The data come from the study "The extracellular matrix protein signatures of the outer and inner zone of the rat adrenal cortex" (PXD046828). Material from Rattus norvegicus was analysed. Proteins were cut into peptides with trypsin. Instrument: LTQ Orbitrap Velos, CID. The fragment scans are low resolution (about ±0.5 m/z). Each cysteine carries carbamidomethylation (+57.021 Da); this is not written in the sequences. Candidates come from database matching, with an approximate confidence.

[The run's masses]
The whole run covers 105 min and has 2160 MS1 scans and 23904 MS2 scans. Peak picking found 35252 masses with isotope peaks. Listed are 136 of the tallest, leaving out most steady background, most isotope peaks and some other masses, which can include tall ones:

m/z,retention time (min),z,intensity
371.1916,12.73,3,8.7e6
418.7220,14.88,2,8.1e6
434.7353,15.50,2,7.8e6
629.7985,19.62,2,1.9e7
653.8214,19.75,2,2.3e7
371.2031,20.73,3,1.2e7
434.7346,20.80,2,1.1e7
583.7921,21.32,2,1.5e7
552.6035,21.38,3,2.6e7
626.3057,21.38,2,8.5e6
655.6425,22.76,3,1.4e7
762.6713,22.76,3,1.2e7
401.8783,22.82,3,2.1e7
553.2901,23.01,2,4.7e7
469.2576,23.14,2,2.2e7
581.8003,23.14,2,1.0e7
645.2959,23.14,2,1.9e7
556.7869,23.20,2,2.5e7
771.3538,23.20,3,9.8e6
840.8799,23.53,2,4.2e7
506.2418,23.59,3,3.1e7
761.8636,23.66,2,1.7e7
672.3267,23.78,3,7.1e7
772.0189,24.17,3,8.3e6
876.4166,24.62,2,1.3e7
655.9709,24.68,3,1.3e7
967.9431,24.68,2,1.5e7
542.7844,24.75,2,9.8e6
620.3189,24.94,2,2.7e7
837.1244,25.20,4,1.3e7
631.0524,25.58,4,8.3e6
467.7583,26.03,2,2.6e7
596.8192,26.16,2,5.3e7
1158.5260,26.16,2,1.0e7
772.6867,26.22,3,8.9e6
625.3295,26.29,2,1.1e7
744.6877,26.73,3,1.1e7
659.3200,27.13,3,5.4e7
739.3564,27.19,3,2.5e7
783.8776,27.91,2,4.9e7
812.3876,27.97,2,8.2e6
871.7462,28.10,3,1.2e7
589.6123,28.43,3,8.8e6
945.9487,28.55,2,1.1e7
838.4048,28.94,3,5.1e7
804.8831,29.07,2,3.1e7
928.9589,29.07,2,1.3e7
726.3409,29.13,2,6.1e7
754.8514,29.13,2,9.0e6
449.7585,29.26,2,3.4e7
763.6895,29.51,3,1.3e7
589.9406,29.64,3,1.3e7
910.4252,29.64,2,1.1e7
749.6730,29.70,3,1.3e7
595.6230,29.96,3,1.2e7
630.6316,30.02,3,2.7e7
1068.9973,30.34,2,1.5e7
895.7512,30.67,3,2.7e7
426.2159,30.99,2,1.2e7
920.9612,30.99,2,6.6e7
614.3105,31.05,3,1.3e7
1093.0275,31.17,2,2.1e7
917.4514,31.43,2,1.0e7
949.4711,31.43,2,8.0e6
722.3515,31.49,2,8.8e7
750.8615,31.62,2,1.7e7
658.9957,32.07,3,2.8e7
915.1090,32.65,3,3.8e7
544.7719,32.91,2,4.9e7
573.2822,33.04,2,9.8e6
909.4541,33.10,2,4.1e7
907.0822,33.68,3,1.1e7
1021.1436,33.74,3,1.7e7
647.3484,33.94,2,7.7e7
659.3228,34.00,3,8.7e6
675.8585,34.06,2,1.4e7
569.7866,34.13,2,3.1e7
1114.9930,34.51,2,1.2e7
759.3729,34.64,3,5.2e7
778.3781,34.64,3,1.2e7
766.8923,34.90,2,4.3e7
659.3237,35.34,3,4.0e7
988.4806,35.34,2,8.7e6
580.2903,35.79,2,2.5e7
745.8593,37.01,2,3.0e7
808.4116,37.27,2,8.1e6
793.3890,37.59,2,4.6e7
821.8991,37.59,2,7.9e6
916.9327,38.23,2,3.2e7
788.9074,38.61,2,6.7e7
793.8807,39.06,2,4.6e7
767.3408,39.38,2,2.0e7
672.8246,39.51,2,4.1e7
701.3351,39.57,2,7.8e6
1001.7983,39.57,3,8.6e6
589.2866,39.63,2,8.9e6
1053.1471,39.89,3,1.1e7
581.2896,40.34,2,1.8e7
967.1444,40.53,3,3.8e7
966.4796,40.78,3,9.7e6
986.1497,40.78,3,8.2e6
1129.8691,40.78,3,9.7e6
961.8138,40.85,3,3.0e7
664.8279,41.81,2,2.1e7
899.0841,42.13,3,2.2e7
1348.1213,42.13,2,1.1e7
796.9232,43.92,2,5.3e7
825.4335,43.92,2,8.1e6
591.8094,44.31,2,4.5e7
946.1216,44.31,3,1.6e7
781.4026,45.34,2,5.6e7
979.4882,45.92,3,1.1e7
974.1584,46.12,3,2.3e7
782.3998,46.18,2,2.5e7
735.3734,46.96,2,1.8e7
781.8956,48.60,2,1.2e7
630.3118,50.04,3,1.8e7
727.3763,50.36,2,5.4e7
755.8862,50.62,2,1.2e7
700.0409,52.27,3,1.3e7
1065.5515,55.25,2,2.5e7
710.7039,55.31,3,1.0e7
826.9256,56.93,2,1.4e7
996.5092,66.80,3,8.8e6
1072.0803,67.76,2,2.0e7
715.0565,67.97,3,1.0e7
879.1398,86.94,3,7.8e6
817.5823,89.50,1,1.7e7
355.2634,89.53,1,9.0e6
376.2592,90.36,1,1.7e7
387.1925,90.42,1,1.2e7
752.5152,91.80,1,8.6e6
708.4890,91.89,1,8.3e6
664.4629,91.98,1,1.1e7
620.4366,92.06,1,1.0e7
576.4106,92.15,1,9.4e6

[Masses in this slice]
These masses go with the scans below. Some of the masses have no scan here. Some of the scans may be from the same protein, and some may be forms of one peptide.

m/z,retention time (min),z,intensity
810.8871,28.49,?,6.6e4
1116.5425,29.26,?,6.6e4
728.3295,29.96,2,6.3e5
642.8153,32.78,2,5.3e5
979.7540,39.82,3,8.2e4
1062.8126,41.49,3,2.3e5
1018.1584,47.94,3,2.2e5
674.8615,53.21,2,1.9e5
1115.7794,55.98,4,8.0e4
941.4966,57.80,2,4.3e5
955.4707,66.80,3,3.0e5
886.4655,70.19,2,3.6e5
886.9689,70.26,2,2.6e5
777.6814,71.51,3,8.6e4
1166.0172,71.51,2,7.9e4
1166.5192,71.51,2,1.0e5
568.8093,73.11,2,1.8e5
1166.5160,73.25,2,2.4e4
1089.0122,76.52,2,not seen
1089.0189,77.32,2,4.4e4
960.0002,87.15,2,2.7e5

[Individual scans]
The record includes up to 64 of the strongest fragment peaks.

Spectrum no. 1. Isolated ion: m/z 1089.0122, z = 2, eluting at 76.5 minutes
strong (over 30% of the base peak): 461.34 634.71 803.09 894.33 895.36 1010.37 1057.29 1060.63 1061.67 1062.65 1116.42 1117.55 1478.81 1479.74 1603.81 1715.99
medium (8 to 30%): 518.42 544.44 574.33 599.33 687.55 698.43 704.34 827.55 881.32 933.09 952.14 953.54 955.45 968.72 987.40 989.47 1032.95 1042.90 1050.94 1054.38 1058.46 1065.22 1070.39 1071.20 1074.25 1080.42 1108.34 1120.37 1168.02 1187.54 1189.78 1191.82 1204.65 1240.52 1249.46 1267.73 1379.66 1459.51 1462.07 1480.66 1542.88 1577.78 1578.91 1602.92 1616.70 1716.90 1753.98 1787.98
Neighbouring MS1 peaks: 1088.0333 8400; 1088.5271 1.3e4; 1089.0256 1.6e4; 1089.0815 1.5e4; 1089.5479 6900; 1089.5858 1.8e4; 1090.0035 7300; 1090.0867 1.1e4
Suggested sequence: CIDPIVCEEPYLLIGDNR picked at isotope +1 [65%]
From: Fibulin-5 (Fbln5, Q9WVH8), if the peptide is right
Peak identities: 461.34 = y4+, 574.33 = y5+, 599.33 = b5+, 687.55 = y6+, 698.43 = b6+, 894.33 = y15++, 952.14 = y16++, 987.40 = b8+, 1060.63 = y9+, 1061.67 = y9+ isotope, 1116.42 = b9+, 1117.55 = b9+ isotope, 1189.78 = y10+, 1478.81 = y12+, 1479.74 = y12+ isotope, 1577.78 = y13+, 1578.91 = y13+ isotope, 1602.92 = b13+, 1603.81 = b13+ isotope, 1715.99 = b14+, 1716.90 = b14+ isotope, 1787.98 = y15+

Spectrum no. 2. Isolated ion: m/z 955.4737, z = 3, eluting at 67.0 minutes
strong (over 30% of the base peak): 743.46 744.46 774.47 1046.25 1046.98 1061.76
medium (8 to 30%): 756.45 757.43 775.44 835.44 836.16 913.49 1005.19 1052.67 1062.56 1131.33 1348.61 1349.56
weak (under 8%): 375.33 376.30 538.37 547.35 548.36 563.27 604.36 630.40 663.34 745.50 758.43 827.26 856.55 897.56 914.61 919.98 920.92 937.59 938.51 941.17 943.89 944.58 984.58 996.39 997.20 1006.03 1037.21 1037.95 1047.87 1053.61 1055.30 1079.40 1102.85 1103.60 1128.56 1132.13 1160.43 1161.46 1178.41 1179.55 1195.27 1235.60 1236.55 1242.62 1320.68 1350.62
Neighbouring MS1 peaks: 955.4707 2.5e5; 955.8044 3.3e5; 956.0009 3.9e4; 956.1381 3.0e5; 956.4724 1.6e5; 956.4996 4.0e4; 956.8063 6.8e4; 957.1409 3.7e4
Suggested sequence: GFTGLQGLP(ox)GPP(ox)GPNGEQGSAGIP(ox)GPFGPR [25%] or GFTGLQGLP(ox)GPPGP(ox)NGEQGSAGIP(ox)GPFGPR [5%]
Positional isomers that this scan does not fully resolve.
From: Collagen type V alpha 2 chain (Col5a2, A0ABK0LY08), if the peptide is right
Peak identities, taking the likeliest candidate: 604.36 = b6+, 630.40 = y6+, 743.46 = y7+, 744.46 = y7+ isotope, 756.45 = b8-H2O+, 774.47 = b8+, 775.44 = b8+ isotope, 856.55 = y8+, 897.56 = b19++, 913.49 = y9+, 914.61 = y9+ isotope, 941.17 = b20++, 944.58 = b10+, 984.58 = y10+, 1005.19 = b22++, 1046.25 = y22++, 1052.67 = b23-H2O++, 1061.76 = b23++, 1102.85 = y23++, 1128.56 = y12+, 1131.33 = y24++

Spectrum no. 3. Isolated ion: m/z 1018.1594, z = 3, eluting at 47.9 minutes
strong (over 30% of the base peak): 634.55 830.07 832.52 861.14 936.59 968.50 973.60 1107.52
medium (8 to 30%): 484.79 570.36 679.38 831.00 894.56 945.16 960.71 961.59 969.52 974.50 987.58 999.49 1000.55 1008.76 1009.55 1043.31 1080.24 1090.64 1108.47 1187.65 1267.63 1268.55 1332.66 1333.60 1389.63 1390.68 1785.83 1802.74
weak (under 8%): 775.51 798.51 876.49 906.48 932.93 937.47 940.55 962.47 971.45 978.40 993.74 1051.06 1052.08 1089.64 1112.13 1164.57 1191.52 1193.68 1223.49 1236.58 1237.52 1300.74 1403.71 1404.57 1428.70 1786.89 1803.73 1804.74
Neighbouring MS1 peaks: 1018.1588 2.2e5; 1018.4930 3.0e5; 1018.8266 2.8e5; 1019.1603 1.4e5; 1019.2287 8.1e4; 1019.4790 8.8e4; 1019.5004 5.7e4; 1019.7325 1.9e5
Suggested sequence: GPQGLQGQQGGVGPAGPP(ox)GEP(ox)GEP(ox)GPMGPIGAR [35%]
From: Collagen type V alpha 2 chain (Col5a2, A0ABK0LY08), if the peptide is right
Peak identities: 484.79 = y10++, 570.36 = y6+, 634.55 = y13++, 798.51 = y8+, 832.52 = y17++, 861.14 = y18++, 876.49 = b9-H2O+, 894.56 = b9+, 945.16 = y20++, 968.50 = y10+, 969.52 = y10+ isotope, 973.60 = y21++, 978.40 = b22++, 1043.31 = b23++, 1080.24 = y24++, 1089.64 = b12-H2O+, 1107.52 = b12+, 1108.47 = b12+ isotope, 1164.57 = b13+, 1236.58 = y27++, 1267.63 = y13+, 1268.55 = y13+ isotope, 1300.74 = y28++, 1332.66 = b15+, 1333.60 = b15+ isotope, 1389.63 = b16+, 1390.68 = b16+ isotope, 1785.83 = b20+, 1786.89 = b20+ isotope

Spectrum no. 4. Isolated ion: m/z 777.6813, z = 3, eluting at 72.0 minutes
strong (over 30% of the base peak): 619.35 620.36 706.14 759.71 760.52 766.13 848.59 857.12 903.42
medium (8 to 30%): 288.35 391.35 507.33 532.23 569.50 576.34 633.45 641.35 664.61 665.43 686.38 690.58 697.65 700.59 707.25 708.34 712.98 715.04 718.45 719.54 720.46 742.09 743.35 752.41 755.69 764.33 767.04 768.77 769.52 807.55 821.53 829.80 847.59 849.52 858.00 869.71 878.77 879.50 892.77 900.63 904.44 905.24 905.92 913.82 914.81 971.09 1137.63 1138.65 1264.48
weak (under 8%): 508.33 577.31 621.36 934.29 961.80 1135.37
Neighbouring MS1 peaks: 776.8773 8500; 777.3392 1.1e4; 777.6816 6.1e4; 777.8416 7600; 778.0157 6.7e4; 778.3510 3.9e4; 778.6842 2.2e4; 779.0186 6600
Suggested sequence: GDFANANNFDNTFGQVSEDLR [99%]
From: Fibrinogen alpha chain (Fga, P06399)
Peak identities: 288.35 = y2+, 391.35 = b4+, 532.23 = y4+, 576.34 = b6+ or y10++, 619.35 = y5+, 620.36 = y5+ isotope, 633.45 = y11++, 641.35 = b12++, 706.14 = b13-H2O++, 715.04 = b13++, 718.45 = y6+, 719.54 = y6+ isotope, 743.35 = b14++, 764.33 = y13++, 807.55 = b15++, 821.53 = y14++, 857.12 = b16++, 878.77 = y15++, 900.63 = b17++, 903.42 = y8+, 904.44 = y8+ isotope, 913.82 = y16++, 934.29 = b9-NH3+, 961.80 = y17-H2O++, 971.09 = y17++, 1137.63 = y20++

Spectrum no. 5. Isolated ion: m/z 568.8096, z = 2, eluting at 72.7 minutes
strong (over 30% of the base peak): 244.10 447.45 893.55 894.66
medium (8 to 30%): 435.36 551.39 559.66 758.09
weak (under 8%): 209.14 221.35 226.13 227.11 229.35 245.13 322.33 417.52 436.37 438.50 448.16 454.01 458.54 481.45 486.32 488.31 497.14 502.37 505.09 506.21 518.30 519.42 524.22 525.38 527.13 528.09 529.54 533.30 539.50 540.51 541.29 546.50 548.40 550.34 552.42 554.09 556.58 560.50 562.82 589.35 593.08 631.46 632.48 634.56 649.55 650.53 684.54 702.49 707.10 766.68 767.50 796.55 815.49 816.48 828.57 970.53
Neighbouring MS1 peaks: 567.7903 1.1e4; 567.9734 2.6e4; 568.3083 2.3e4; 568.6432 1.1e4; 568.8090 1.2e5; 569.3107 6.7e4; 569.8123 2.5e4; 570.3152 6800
Suggested sequence: DQPFTILFR [99%]
From: Fibulin-5 (Fbln5, Q9WVH8)
Peak identities: 226.13 = b2-H2O+, 227.11 = b2-NH3+, 244.10 = b2+, 322.33 = y2+, 435.36 = y3+, 436.37 = y3+ isotope, 447.45 = y7++, 488.31 = b4+, 548.40 = y4+, 559.66 = precursor-H2O++, 631.46 = y5-H2O+, 649.55 = y5+, 684.54 = b6-H2O+, 702.49 = b6+, 796.55 = y6+, 815.49 = b7+, 893.55 = y7+, 894.66 = y7+ isotope

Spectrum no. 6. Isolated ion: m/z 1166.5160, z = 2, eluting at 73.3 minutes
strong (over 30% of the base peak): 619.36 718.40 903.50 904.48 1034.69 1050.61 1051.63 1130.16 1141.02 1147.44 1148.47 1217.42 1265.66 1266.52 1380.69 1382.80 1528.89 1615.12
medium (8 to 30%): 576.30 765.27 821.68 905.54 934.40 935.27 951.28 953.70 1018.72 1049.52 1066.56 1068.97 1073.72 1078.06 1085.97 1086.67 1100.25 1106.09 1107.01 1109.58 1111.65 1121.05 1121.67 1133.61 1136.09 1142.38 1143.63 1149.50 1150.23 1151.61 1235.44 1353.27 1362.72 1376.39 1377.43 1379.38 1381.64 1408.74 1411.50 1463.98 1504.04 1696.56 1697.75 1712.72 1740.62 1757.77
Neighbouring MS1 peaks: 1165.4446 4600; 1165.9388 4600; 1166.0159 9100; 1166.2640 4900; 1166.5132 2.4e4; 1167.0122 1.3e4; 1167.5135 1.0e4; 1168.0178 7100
Suggested sequence: GDFANANNFDNTFGQVSEDLR picked at isotope +1 [75%] or GDFANANNFDN(deam)TFGQVSEDLR [10%]
The 1 Da shift has two readings: isotope or deamidation.
From: Fibrinogen alpha chain (Fga, P06399)
Peak identities, taking the likeliest candidate: 576.30 = b6+, 619.36 = y5+, 718.40 = y6+, 821.68 = y14++, 903.50 = y8+, 934.40 = b9-NH3+, 1049.52 = b10-NH3+, 1050.61 = y9+, 1051.63 = y9+ isotope, 1066.56 = b10+, 1133.61 = y10-H2O+, 1151.61 = y10+, 1265.66 = y11+, 1266.52 = y11+ isotope, 1362.72 = y12-H2O+, 1380.69 = y12+, 1381.64 = y12+ isotope, 1712.72 = b16+

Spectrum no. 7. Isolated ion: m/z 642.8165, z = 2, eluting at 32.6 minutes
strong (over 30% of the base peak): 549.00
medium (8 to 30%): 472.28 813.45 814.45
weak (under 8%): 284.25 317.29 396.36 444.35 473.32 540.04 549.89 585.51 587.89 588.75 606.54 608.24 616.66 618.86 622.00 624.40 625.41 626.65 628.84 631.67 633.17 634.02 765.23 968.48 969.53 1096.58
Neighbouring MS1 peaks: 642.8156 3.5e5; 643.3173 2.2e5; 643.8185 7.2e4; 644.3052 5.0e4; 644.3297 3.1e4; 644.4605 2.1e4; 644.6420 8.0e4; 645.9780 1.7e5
Suggested sequence: GMP(ox)GLP(ox)GPAGTP(ox)GK [40%]
From: Collagen type V alpha 2 chain (Col5a2, A0ABK0LY08), if the peptide is right
Peak identities: 317.29 = y3+, 444.35 = a5+, 472.28 = b5+, 473.32 = b5+ isotope, 549.00 = y12++, 625.41 = y7-H2O+, 634.02 = precursor-H2O++, 813.45 = y9+, 814.45 = y9+ isotope, 968.48 = b11+, 969.53 = b11+ isotope, 1096.58 = y12+

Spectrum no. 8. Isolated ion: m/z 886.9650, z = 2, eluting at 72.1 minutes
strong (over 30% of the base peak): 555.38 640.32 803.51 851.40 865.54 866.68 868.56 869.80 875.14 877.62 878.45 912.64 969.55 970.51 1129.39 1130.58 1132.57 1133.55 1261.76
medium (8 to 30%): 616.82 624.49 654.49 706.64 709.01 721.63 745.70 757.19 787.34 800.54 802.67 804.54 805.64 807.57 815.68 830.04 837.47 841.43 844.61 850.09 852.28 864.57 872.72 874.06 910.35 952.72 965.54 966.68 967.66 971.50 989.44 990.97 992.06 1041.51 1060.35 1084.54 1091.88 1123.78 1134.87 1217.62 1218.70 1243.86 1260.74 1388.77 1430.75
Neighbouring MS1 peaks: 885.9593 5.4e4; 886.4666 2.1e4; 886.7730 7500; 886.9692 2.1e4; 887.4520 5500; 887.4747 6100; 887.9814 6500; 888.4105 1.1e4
Suggested sequence: VLEGLQYPFAVTSYGK picked at isotope +1 [75%]
From: Nidogen 1 (Nid1, F1LM84), if the peptide is right
Peak identities: 555.38 = y5+, 640.32 = b6+, 654.49 = y6+, 803.51 = b7+, 804.54 = b7+ isotope, 877.62 = precursor-H2O++, 969.55 = y9+, 970.51 = y9+ isotope, 1132.57 = y10+, 1133.55 = y10+ isotope, 1217.62 = b11+, 1260.74 = y11+, 1388.77 = b13-NH3+, 1430.75 = y13+

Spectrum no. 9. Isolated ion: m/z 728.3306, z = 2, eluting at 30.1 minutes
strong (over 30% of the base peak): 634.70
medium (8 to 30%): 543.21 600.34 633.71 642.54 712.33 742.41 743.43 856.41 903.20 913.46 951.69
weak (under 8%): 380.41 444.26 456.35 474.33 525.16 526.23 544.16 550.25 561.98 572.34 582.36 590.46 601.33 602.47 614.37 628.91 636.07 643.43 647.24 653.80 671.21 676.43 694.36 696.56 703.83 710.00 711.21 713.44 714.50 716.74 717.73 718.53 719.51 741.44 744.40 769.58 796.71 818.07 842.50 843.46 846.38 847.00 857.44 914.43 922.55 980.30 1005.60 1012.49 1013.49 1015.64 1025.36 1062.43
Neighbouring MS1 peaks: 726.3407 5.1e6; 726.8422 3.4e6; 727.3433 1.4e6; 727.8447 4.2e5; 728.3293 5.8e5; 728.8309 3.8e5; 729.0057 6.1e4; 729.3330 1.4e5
Suggested sequence: GDP(ox)GTVGPP(ox)GPMGER [25%] or GDP(ox)GTVGP(ox)PGPMGER [10%]
Positional isomers that this scan does not fully resolve.
From: Collagen type V alpha 2 chain (Col5a2, A0ABK0LY08), if the peptide is right
Peak identities, taking the likeliest candidate: 444.26 = b5+, 525.16 = b6-H2O+, 526.23 = b6-H2O+ isotope, 543.21 = b6+, 544.16 = b6+ isotope, 600.34 = b7+, 601.33 = b7+ isotope, 642.54 = y13++, 741.44 = y7-H2O+, 742.41 = y7-NH3+, 856.41 = y8+, 857.44 = y8+ isotope, 913.46 = y9+, 914.43 = y9+ isotope, 1012.49 = y10+, 1013.49 = y10+ isotope

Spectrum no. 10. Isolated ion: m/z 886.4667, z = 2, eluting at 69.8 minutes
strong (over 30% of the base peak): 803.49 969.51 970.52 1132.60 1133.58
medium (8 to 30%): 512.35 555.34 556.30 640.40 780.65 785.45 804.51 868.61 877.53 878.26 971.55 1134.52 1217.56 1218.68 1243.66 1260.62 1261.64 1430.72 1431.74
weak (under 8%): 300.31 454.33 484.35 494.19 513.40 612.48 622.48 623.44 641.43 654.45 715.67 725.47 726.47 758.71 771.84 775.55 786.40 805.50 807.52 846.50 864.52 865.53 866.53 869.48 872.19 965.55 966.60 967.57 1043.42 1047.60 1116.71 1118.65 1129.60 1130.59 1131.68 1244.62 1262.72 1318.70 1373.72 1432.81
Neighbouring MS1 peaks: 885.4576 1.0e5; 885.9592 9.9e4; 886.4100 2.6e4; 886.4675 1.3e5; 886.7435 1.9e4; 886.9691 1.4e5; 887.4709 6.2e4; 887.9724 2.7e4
Suggested sequence: VLEGLQYPFAVTSYGK [99%]
From: Nidogen 1 (Nid1, F1LM84)
Peak identities: 454.33 = y4+, 484.35 = a5+, 512.35 = b5+, 513.40 = b5+ isotope, 555.34 = y5+, 556.30 = y5+ isotope, 612.48 = a6+, 622.48 = b6-H2O+, 640.40 = b6+, 641.43 = b6+ isotope, 654.45 = y6+, 725.47 = y7+, 775.55 = a7+, 780.65 = y14++, 785.45 = b7-H2O+, 803.49 = b7+, 804.51 = b7+ isotope, 877.53 = precursor-H2O++, 878.26 = precursor-NH3++, 969.51 = y9+, 970.52 = y9+ isotope, 1047.60 = b9+, 1118.65 = b10+, 1132.60 = y10+, 1133.58 = y10+ isotope, 1217.56 = b11+, 1218.68 = b11+ isotope, 1243.66 = y11-NH3+, 1244.62 = y11-NH3+ isotope, 1260.62 = y11+, 1261.64 = y11+ isotope, 1318.70 = b12+, 1373.72 = y12+, 1430.72 = y13+, 1431.74 = y13+ isotope

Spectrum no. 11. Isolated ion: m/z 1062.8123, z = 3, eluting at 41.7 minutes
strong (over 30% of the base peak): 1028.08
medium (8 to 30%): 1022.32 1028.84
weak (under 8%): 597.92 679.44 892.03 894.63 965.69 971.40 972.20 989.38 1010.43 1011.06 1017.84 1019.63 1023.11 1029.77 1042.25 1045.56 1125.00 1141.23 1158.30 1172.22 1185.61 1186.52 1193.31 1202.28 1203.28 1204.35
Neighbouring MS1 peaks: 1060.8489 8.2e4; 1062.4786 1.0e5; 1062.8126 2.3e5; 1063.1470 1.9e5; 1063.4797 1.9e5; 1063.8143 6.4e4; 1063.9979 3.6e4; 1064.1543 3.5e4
Suggested sequence: EVVKEVVTSDDGSDCGDGM(ox)DLGLTHSFSGR picked at isotope +1 [20%] or DIRENIVRYDDEGGGEEDTEAFDMAALR [15%]
More than one sequence is compatible with the scan.
From: Fibrinogen alpha chain (Fga, P06399), if the peptide is right
Peak identities, taking the likeliest candidate: 971.40 = b9+, 972.20 = b9+ isotope, 1202.28 = y23++

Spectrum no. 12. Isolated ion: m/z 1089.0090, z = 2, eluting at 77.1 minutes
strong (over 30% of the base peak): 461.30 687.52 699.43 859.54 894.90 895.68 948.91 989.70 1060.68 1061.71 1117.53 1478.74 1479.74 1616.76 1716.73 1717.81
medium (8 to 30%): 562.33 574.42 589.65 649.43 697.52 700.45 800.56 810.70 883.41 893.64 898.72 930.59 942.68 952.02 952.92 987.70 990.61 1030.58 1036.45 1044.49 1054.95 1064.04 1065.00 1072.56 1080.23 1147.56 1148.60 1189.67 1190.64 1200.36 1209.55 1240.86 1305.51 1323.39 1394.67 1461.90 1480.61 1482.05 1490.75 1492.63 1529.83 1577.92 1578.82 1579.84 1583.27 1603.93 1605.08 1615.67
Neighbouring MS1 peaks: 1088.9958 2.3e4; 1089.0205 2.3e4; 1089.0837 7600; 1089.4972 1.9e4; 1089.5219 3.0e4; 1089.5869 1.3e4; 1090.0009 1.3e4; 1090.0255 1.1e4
Suggested sequence: unassigned

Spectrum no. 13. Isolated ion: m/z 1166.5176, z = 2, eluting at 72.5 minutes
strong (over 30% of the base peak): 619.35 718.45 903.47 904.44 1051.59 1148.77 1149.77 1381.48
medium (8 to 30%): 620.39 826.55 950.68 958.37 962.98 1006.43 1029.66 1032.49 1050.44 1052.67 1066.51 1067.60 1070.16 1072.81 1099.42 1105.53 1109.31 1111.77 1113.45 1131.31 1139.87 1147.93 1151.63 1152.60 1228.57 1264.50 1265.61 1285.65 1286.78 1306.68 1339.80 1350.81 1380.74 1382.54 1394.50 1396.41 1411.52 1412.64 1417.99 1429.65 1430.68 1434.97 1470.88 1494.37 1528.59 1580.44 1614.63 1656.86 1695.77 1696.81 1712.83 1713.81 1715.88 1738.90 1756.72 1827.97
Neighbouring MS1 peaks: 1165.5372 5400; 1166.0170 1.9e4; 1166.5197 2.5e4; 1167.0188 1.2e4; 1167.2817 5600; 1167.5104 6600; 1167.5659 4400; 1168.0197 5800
Relative to scan 4, this peptide measures about 1.00 Da heavier. Recurring here: scan 4's y5+, y6+ and y8+.
Suggested sequence: GDFANANNFDN(deam)TFGQVSEDLR [55%] or GDFANAN(deam)NFDNTFGQVSEDLR [15%] or GDFANANN(deam)FDNTFGQVSEDLR [15%]
Positional isomers that this scan does not fully resolve.
From: Fibrinogen alpha chain (Fga, P06399)
Peak identities, taking the likeliest candidate: 619.35 = y5+, 620.39 = y5+ isotope, 718.45 = y6+, 903.47 = y8+, 904.44 = y8+ isotope, 1050.44 = y9+, 1066.51 = b10+, 1151.63 = y10+, 1152.60 = y10+ isotope, 1264.50 = b12-H2O+, 1265.61 = b12-H2O+ isotope, 1381.48 = y12+, 1382.54 = y12+ isotope, 1411.52 = b13-H2O+, 1412.64 = b13-H2O+ isotope, 1429.65 = b13+, 1430.68 = b13+ isotope, 1528.59 = y13+, 1614.63 = b15+, 1695.77 = b16-H2O+, 1696.81 = b16-NH3+, 1756.72 = y15+, 1827.97 = y16+

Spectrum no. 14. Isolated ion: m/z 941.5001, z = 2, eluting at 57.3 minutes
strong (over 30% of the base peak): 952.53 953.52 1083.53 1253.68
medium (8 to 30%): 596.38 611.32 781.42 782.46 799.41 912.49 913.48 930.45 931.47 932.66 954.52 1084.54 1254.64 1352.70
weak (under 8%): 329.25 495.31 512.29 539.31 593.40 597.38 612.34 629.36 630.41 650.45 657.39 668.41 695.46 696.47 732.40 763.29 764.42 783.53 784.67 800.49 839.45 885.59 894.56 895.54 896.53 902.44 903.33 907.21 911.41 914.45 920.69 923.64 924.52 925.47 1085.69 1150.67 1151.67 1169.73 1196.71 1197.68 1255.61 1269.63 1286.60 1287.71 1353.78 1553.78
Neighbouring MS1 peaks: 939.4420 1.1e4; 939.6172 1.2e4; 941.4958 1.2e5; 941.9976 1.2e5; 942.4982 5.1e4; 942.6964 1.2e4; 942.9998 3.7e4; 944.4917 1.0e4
Suggested sequence: SGLGSQVGLMP(ox)GSVGPIGPR [99%]
From: Collagen type V alpha 2 chain (Col5a2, A0ABK0LY08)
Peak identities: 329.25 = y3+, 512.29 = b6-H2O+, 539.31 = y5+, 596.38 = y6+, 597.38 = y6+ isotope, 611.32 = b7-H2O+, 629.36 = b7+, 630.41 = b7+ isotope, 668.41 = b8-H2O+, 695.46 = y7+, 696.47 = y7+ isotope, 764.42 = y8-H2O+, 781.42 = b9-H2O+, 782.46 = y8+ or b9-NH3+, 799.41 = b9+, 800.49 = b9+ isotope, 839.45 = y9+, 902.44 = a10+, 912.49 = b10-H2O+, 930.45 = b10+, 931.47 = b10+ isotope, 932.66 = precursor-H2O++, 952.53 = y10+, 953.52 = y10+ isotope, 1083.53 = y11+, 1084.54 = y11+ isotope, 1196.71 = y12+, 1197.68 = y12+ isotope, 1253.68 = y13+, 1254.64 = y13+ isotope, 1269.63 = b14-NH3+, 1286.60 = b14+, 1287.71 = b14+ isotope, 1352.70 = y14+, 1353.78 = y14+ isotope, 1553.78 = b17+

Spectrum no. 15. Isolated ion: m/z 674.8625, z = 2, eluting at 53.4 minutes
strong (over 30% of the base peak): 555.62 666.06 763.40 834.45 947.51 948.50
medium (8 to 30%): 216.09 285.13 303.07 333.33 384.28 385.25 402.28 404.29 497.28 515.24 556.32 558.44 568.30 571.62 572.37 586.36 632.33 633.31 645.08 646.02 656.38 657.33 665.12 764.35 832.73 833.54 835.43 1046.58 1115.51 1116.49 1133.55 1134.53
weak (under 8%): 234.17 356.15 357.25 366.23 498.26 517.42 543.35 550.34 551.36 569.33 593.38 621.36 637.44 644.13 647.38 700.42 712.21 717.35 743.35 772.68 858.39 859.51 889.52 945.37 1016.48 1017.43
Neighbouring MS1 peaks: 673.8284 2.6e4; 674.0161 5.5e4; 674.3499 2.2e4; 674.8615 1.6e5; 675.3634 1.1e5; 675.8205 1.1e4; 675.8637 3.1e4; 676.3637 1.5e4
Suggested sequence: TNSVIAMDLAVSK [99%]
From: Nidogen 1 (Nid1, F1LM84)
Peak identities: 216.09 = b2+, 234.17 = y2+, 285.13 = b3-H2O+, 303.07 = b3+, 333.33 = y3+, 384.28 = b4-H2O+, 402.28 = b4+, 404.29 = y4+, 497.28 = b5-H2O+, 515.24 = b5+, 517.42 = y5+, 568.30 = b6-H2O+, 586.36 = b6+, 632.33 = y6+, 633.31 = y6+ isotope, 666.06 = precursor-H2O++, 700.42 = b7-NH3+, 717.35 = b7+, 763.40 = y7+, 764.35 = y7+ isotope, 834.45 = y8+, 835.43 = y8+ isotope, 945.37 = b9+, 947.51 = y9+, 948.50 = y9+ isotope, 1016.48 = b10+, 1046.58 = y10+, 1115.51 = b11+, 1116.49 = b11+ isotope, 1133.55 = y11+, 1134.53 = y11+ isotope

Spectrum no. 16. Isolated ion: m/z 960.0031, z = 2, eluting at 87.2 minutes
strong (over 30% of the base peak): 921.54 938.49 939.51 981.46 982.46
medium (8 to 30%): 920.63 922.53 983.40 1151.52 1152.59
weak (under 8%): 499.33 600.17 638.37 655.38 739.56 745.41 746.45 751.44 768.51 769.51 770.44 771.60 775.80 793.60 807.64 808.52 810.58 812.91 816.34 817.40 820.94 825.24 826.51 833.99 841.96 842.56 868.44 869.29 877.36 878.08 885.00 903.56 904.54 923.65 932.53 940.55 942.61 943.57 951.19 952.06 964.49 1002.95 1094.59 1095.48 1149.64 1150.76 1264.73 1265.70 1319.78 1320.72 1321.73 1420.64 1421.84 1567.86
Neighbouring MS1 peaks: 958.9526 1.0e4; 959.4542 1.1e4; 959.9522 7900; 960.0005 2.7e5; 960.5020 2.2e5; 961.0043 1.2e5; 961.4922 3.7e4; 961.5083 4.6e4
Suggested sequence: ILAQDNLGLPNGLTFDAF [90%]
From: Nidogen 1 (Nid1, F1LM84)
Peak identities: 499.33 = y4+, 600.17 = y5+, 638.37 = b6-NH3+, 655.38 = b6+, 751.44 = b7-NH3+, 768.51 = b7+, 769.51 = b7+ isotope, 808.52 = b8-NH3+, 920.63 = b9-H2O+, 921.54 = b9-NH3+, 922.53 = b9-NH3+ isotope, 938.49 = b9+, 939.51 = b9+ isotope, 981.46 = y9+, 1094.59 = y10+, 1095.48 = y10+ isotope, 1149.64 = b11+, 1150.76 = b11+ isotope, 1151.52 = y11+, 1264.73 = y12+, 1319.78 = b13+, 1567.86 = b15+

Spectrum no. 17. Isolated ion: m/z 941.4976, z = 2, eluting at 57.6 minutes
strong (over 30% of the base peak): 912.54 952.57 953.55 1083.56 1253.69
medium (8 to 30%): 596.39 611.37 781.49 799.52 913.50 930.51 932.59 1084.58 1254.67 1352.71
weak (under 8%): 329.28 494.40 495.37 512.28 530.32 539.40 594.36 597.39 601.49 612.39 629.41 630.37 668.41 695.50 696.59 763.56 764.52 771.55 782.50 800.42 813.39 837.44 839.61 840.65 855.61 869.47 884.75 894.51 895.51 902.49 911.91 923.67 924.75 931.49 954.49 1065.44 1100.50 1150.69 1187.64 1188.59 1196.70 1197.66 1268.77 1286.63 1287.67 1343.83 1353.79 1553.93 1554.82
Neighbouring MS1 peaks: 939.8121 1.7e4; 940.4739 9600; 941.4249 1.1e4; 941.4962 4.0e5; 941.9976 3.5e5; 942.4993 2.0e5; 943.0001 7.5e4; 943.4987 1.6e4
The same precursor as scan 14 and at about the same time. The peaks in common include that scan's y6+, y7+, y9+, y10+, y11+, y12+, y13+ and y14+.
Suggested sequence: SGLGSQVGLMP(ox)GSVGPIGPR [99%]
From: Collagen type V alpha 2 chain (Col5a2, A0ABK0LY08)
Peak identities: 329.28 = y3+, 512.28 = b6-H2O+, 530.32 = b6+, 539.40 = y5+, 596.39 = y6+, 597.39 = y6+ isotope, 611.37 = b7-H2O+, 629.41 = b7+, 630.37 = b7+ isotope, 668.41 = b8-H2O+, 695.50 = y7+, 696.59 = y7+ isotope, 764.52 = y8-H2O+, 781.49 = b9-H2O+, 799.52 = b9+, 800.42 = b9+ isotope, 839.61 = y9+, 840.65 = y9+ isotope, 902.49 = a10+, 912.54 = b10-H2O+, 930.51 = b10+, 931.49 = b10+ isotope, 932.59 = precursor-H2O++, 952.57 = y10+, 953.55 = y10+ isotope, 1083.56 = y11+, 1084.58 = y11+ isotope, 1187.64 = b13+, 1196.70 = y12+, 1197.66 = y12+ isotope, 1253.69 = y13+, 1254.67 = y13+ isotope, 1268.77 = b14-H2O+, 1286.63 = b14+, 1287.67 = b14+ isotope, 1352.71 = y14+, 1353.79 = y14+ isotope, 1553.93 = b17+, 1554.82 = b17+ isotope

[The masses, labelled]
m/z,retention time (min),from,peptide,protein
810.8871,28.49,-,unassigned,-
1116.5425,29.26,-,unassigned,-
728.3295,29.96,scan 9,GDP(ox)GTVGPP(ox)GPMGER (only a guess),"Col5a2, if the peptide is right"
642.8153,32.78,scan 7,GMP(ox)GLP(ox)GPAGTP(ox)GK (only a guess),"Col5a2, if the peptide is right"
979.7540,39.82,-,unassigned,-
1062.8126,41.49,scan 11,EVVKEVVTSDDGSDCGDGM(ox)DLGLTHSFSGR picked at isotope +1 (only a guess),"Fga, if the peptide is right"
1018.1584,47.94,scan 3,GPQGLQGQQGGVGPAGPP(ox)GEP(ox)GEP(ox)GPMGPIGAR (only a guess),"Col5a2, if the peptide is right"
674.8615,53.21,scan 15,TNSVIAMDLAVSK,Nid1
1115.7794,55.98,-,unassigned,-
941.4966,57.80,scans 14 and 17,SGLGSQVGLMP(ox)GSVGPIGPR,Col5a2
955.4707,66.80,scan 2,GFTGLQGLP(ox)GPP(ox)GPNGEQGSAGIP(ox)GPFGPR (only a guess),"Col5a2, if the peptide is right"
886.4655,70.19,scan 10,VLEGLQYPFAVTSYGK,Nid1
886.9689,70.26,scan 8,VLEGLQYPFAVTSYGK picked at isotope +1 (uncertain),"Nid1, if the peptide is right"
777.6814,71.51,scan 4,GDFANANNFDNTFGQVSEDLR,Fga
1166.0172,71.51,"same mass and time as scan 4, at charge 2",GDFANANNFDNTFGQVSEDLR,Fga
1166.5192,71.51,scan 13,GDFANANNFDN(deam)TFGQVSEDLR (site uncertain),Fga
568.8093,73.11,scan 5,DQPFTILFR,Fbln5
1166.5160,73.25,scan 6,GDFANANNFDNTFGQVSEDLR picked at isotope +1 (uncertain),Fga
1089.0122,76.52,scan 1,CIDPIVCEEPYLLIGDNR picked at isotope +1 (uncertain),"Fbln5, if the peptide is right"
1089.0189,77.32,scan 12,unassigned,-
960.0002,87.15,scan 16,ILAQDNLGLPNGLTFDAF,Nid1

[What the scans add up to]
- Scans 10, 15 and 16: 3 peptides of Nidogen 1 (Nid1, F1LM84). These scans cover residues 1101-1118, 1145-1160 and 1169-1181 of its 1246 residues. Scan 8 may belong here too.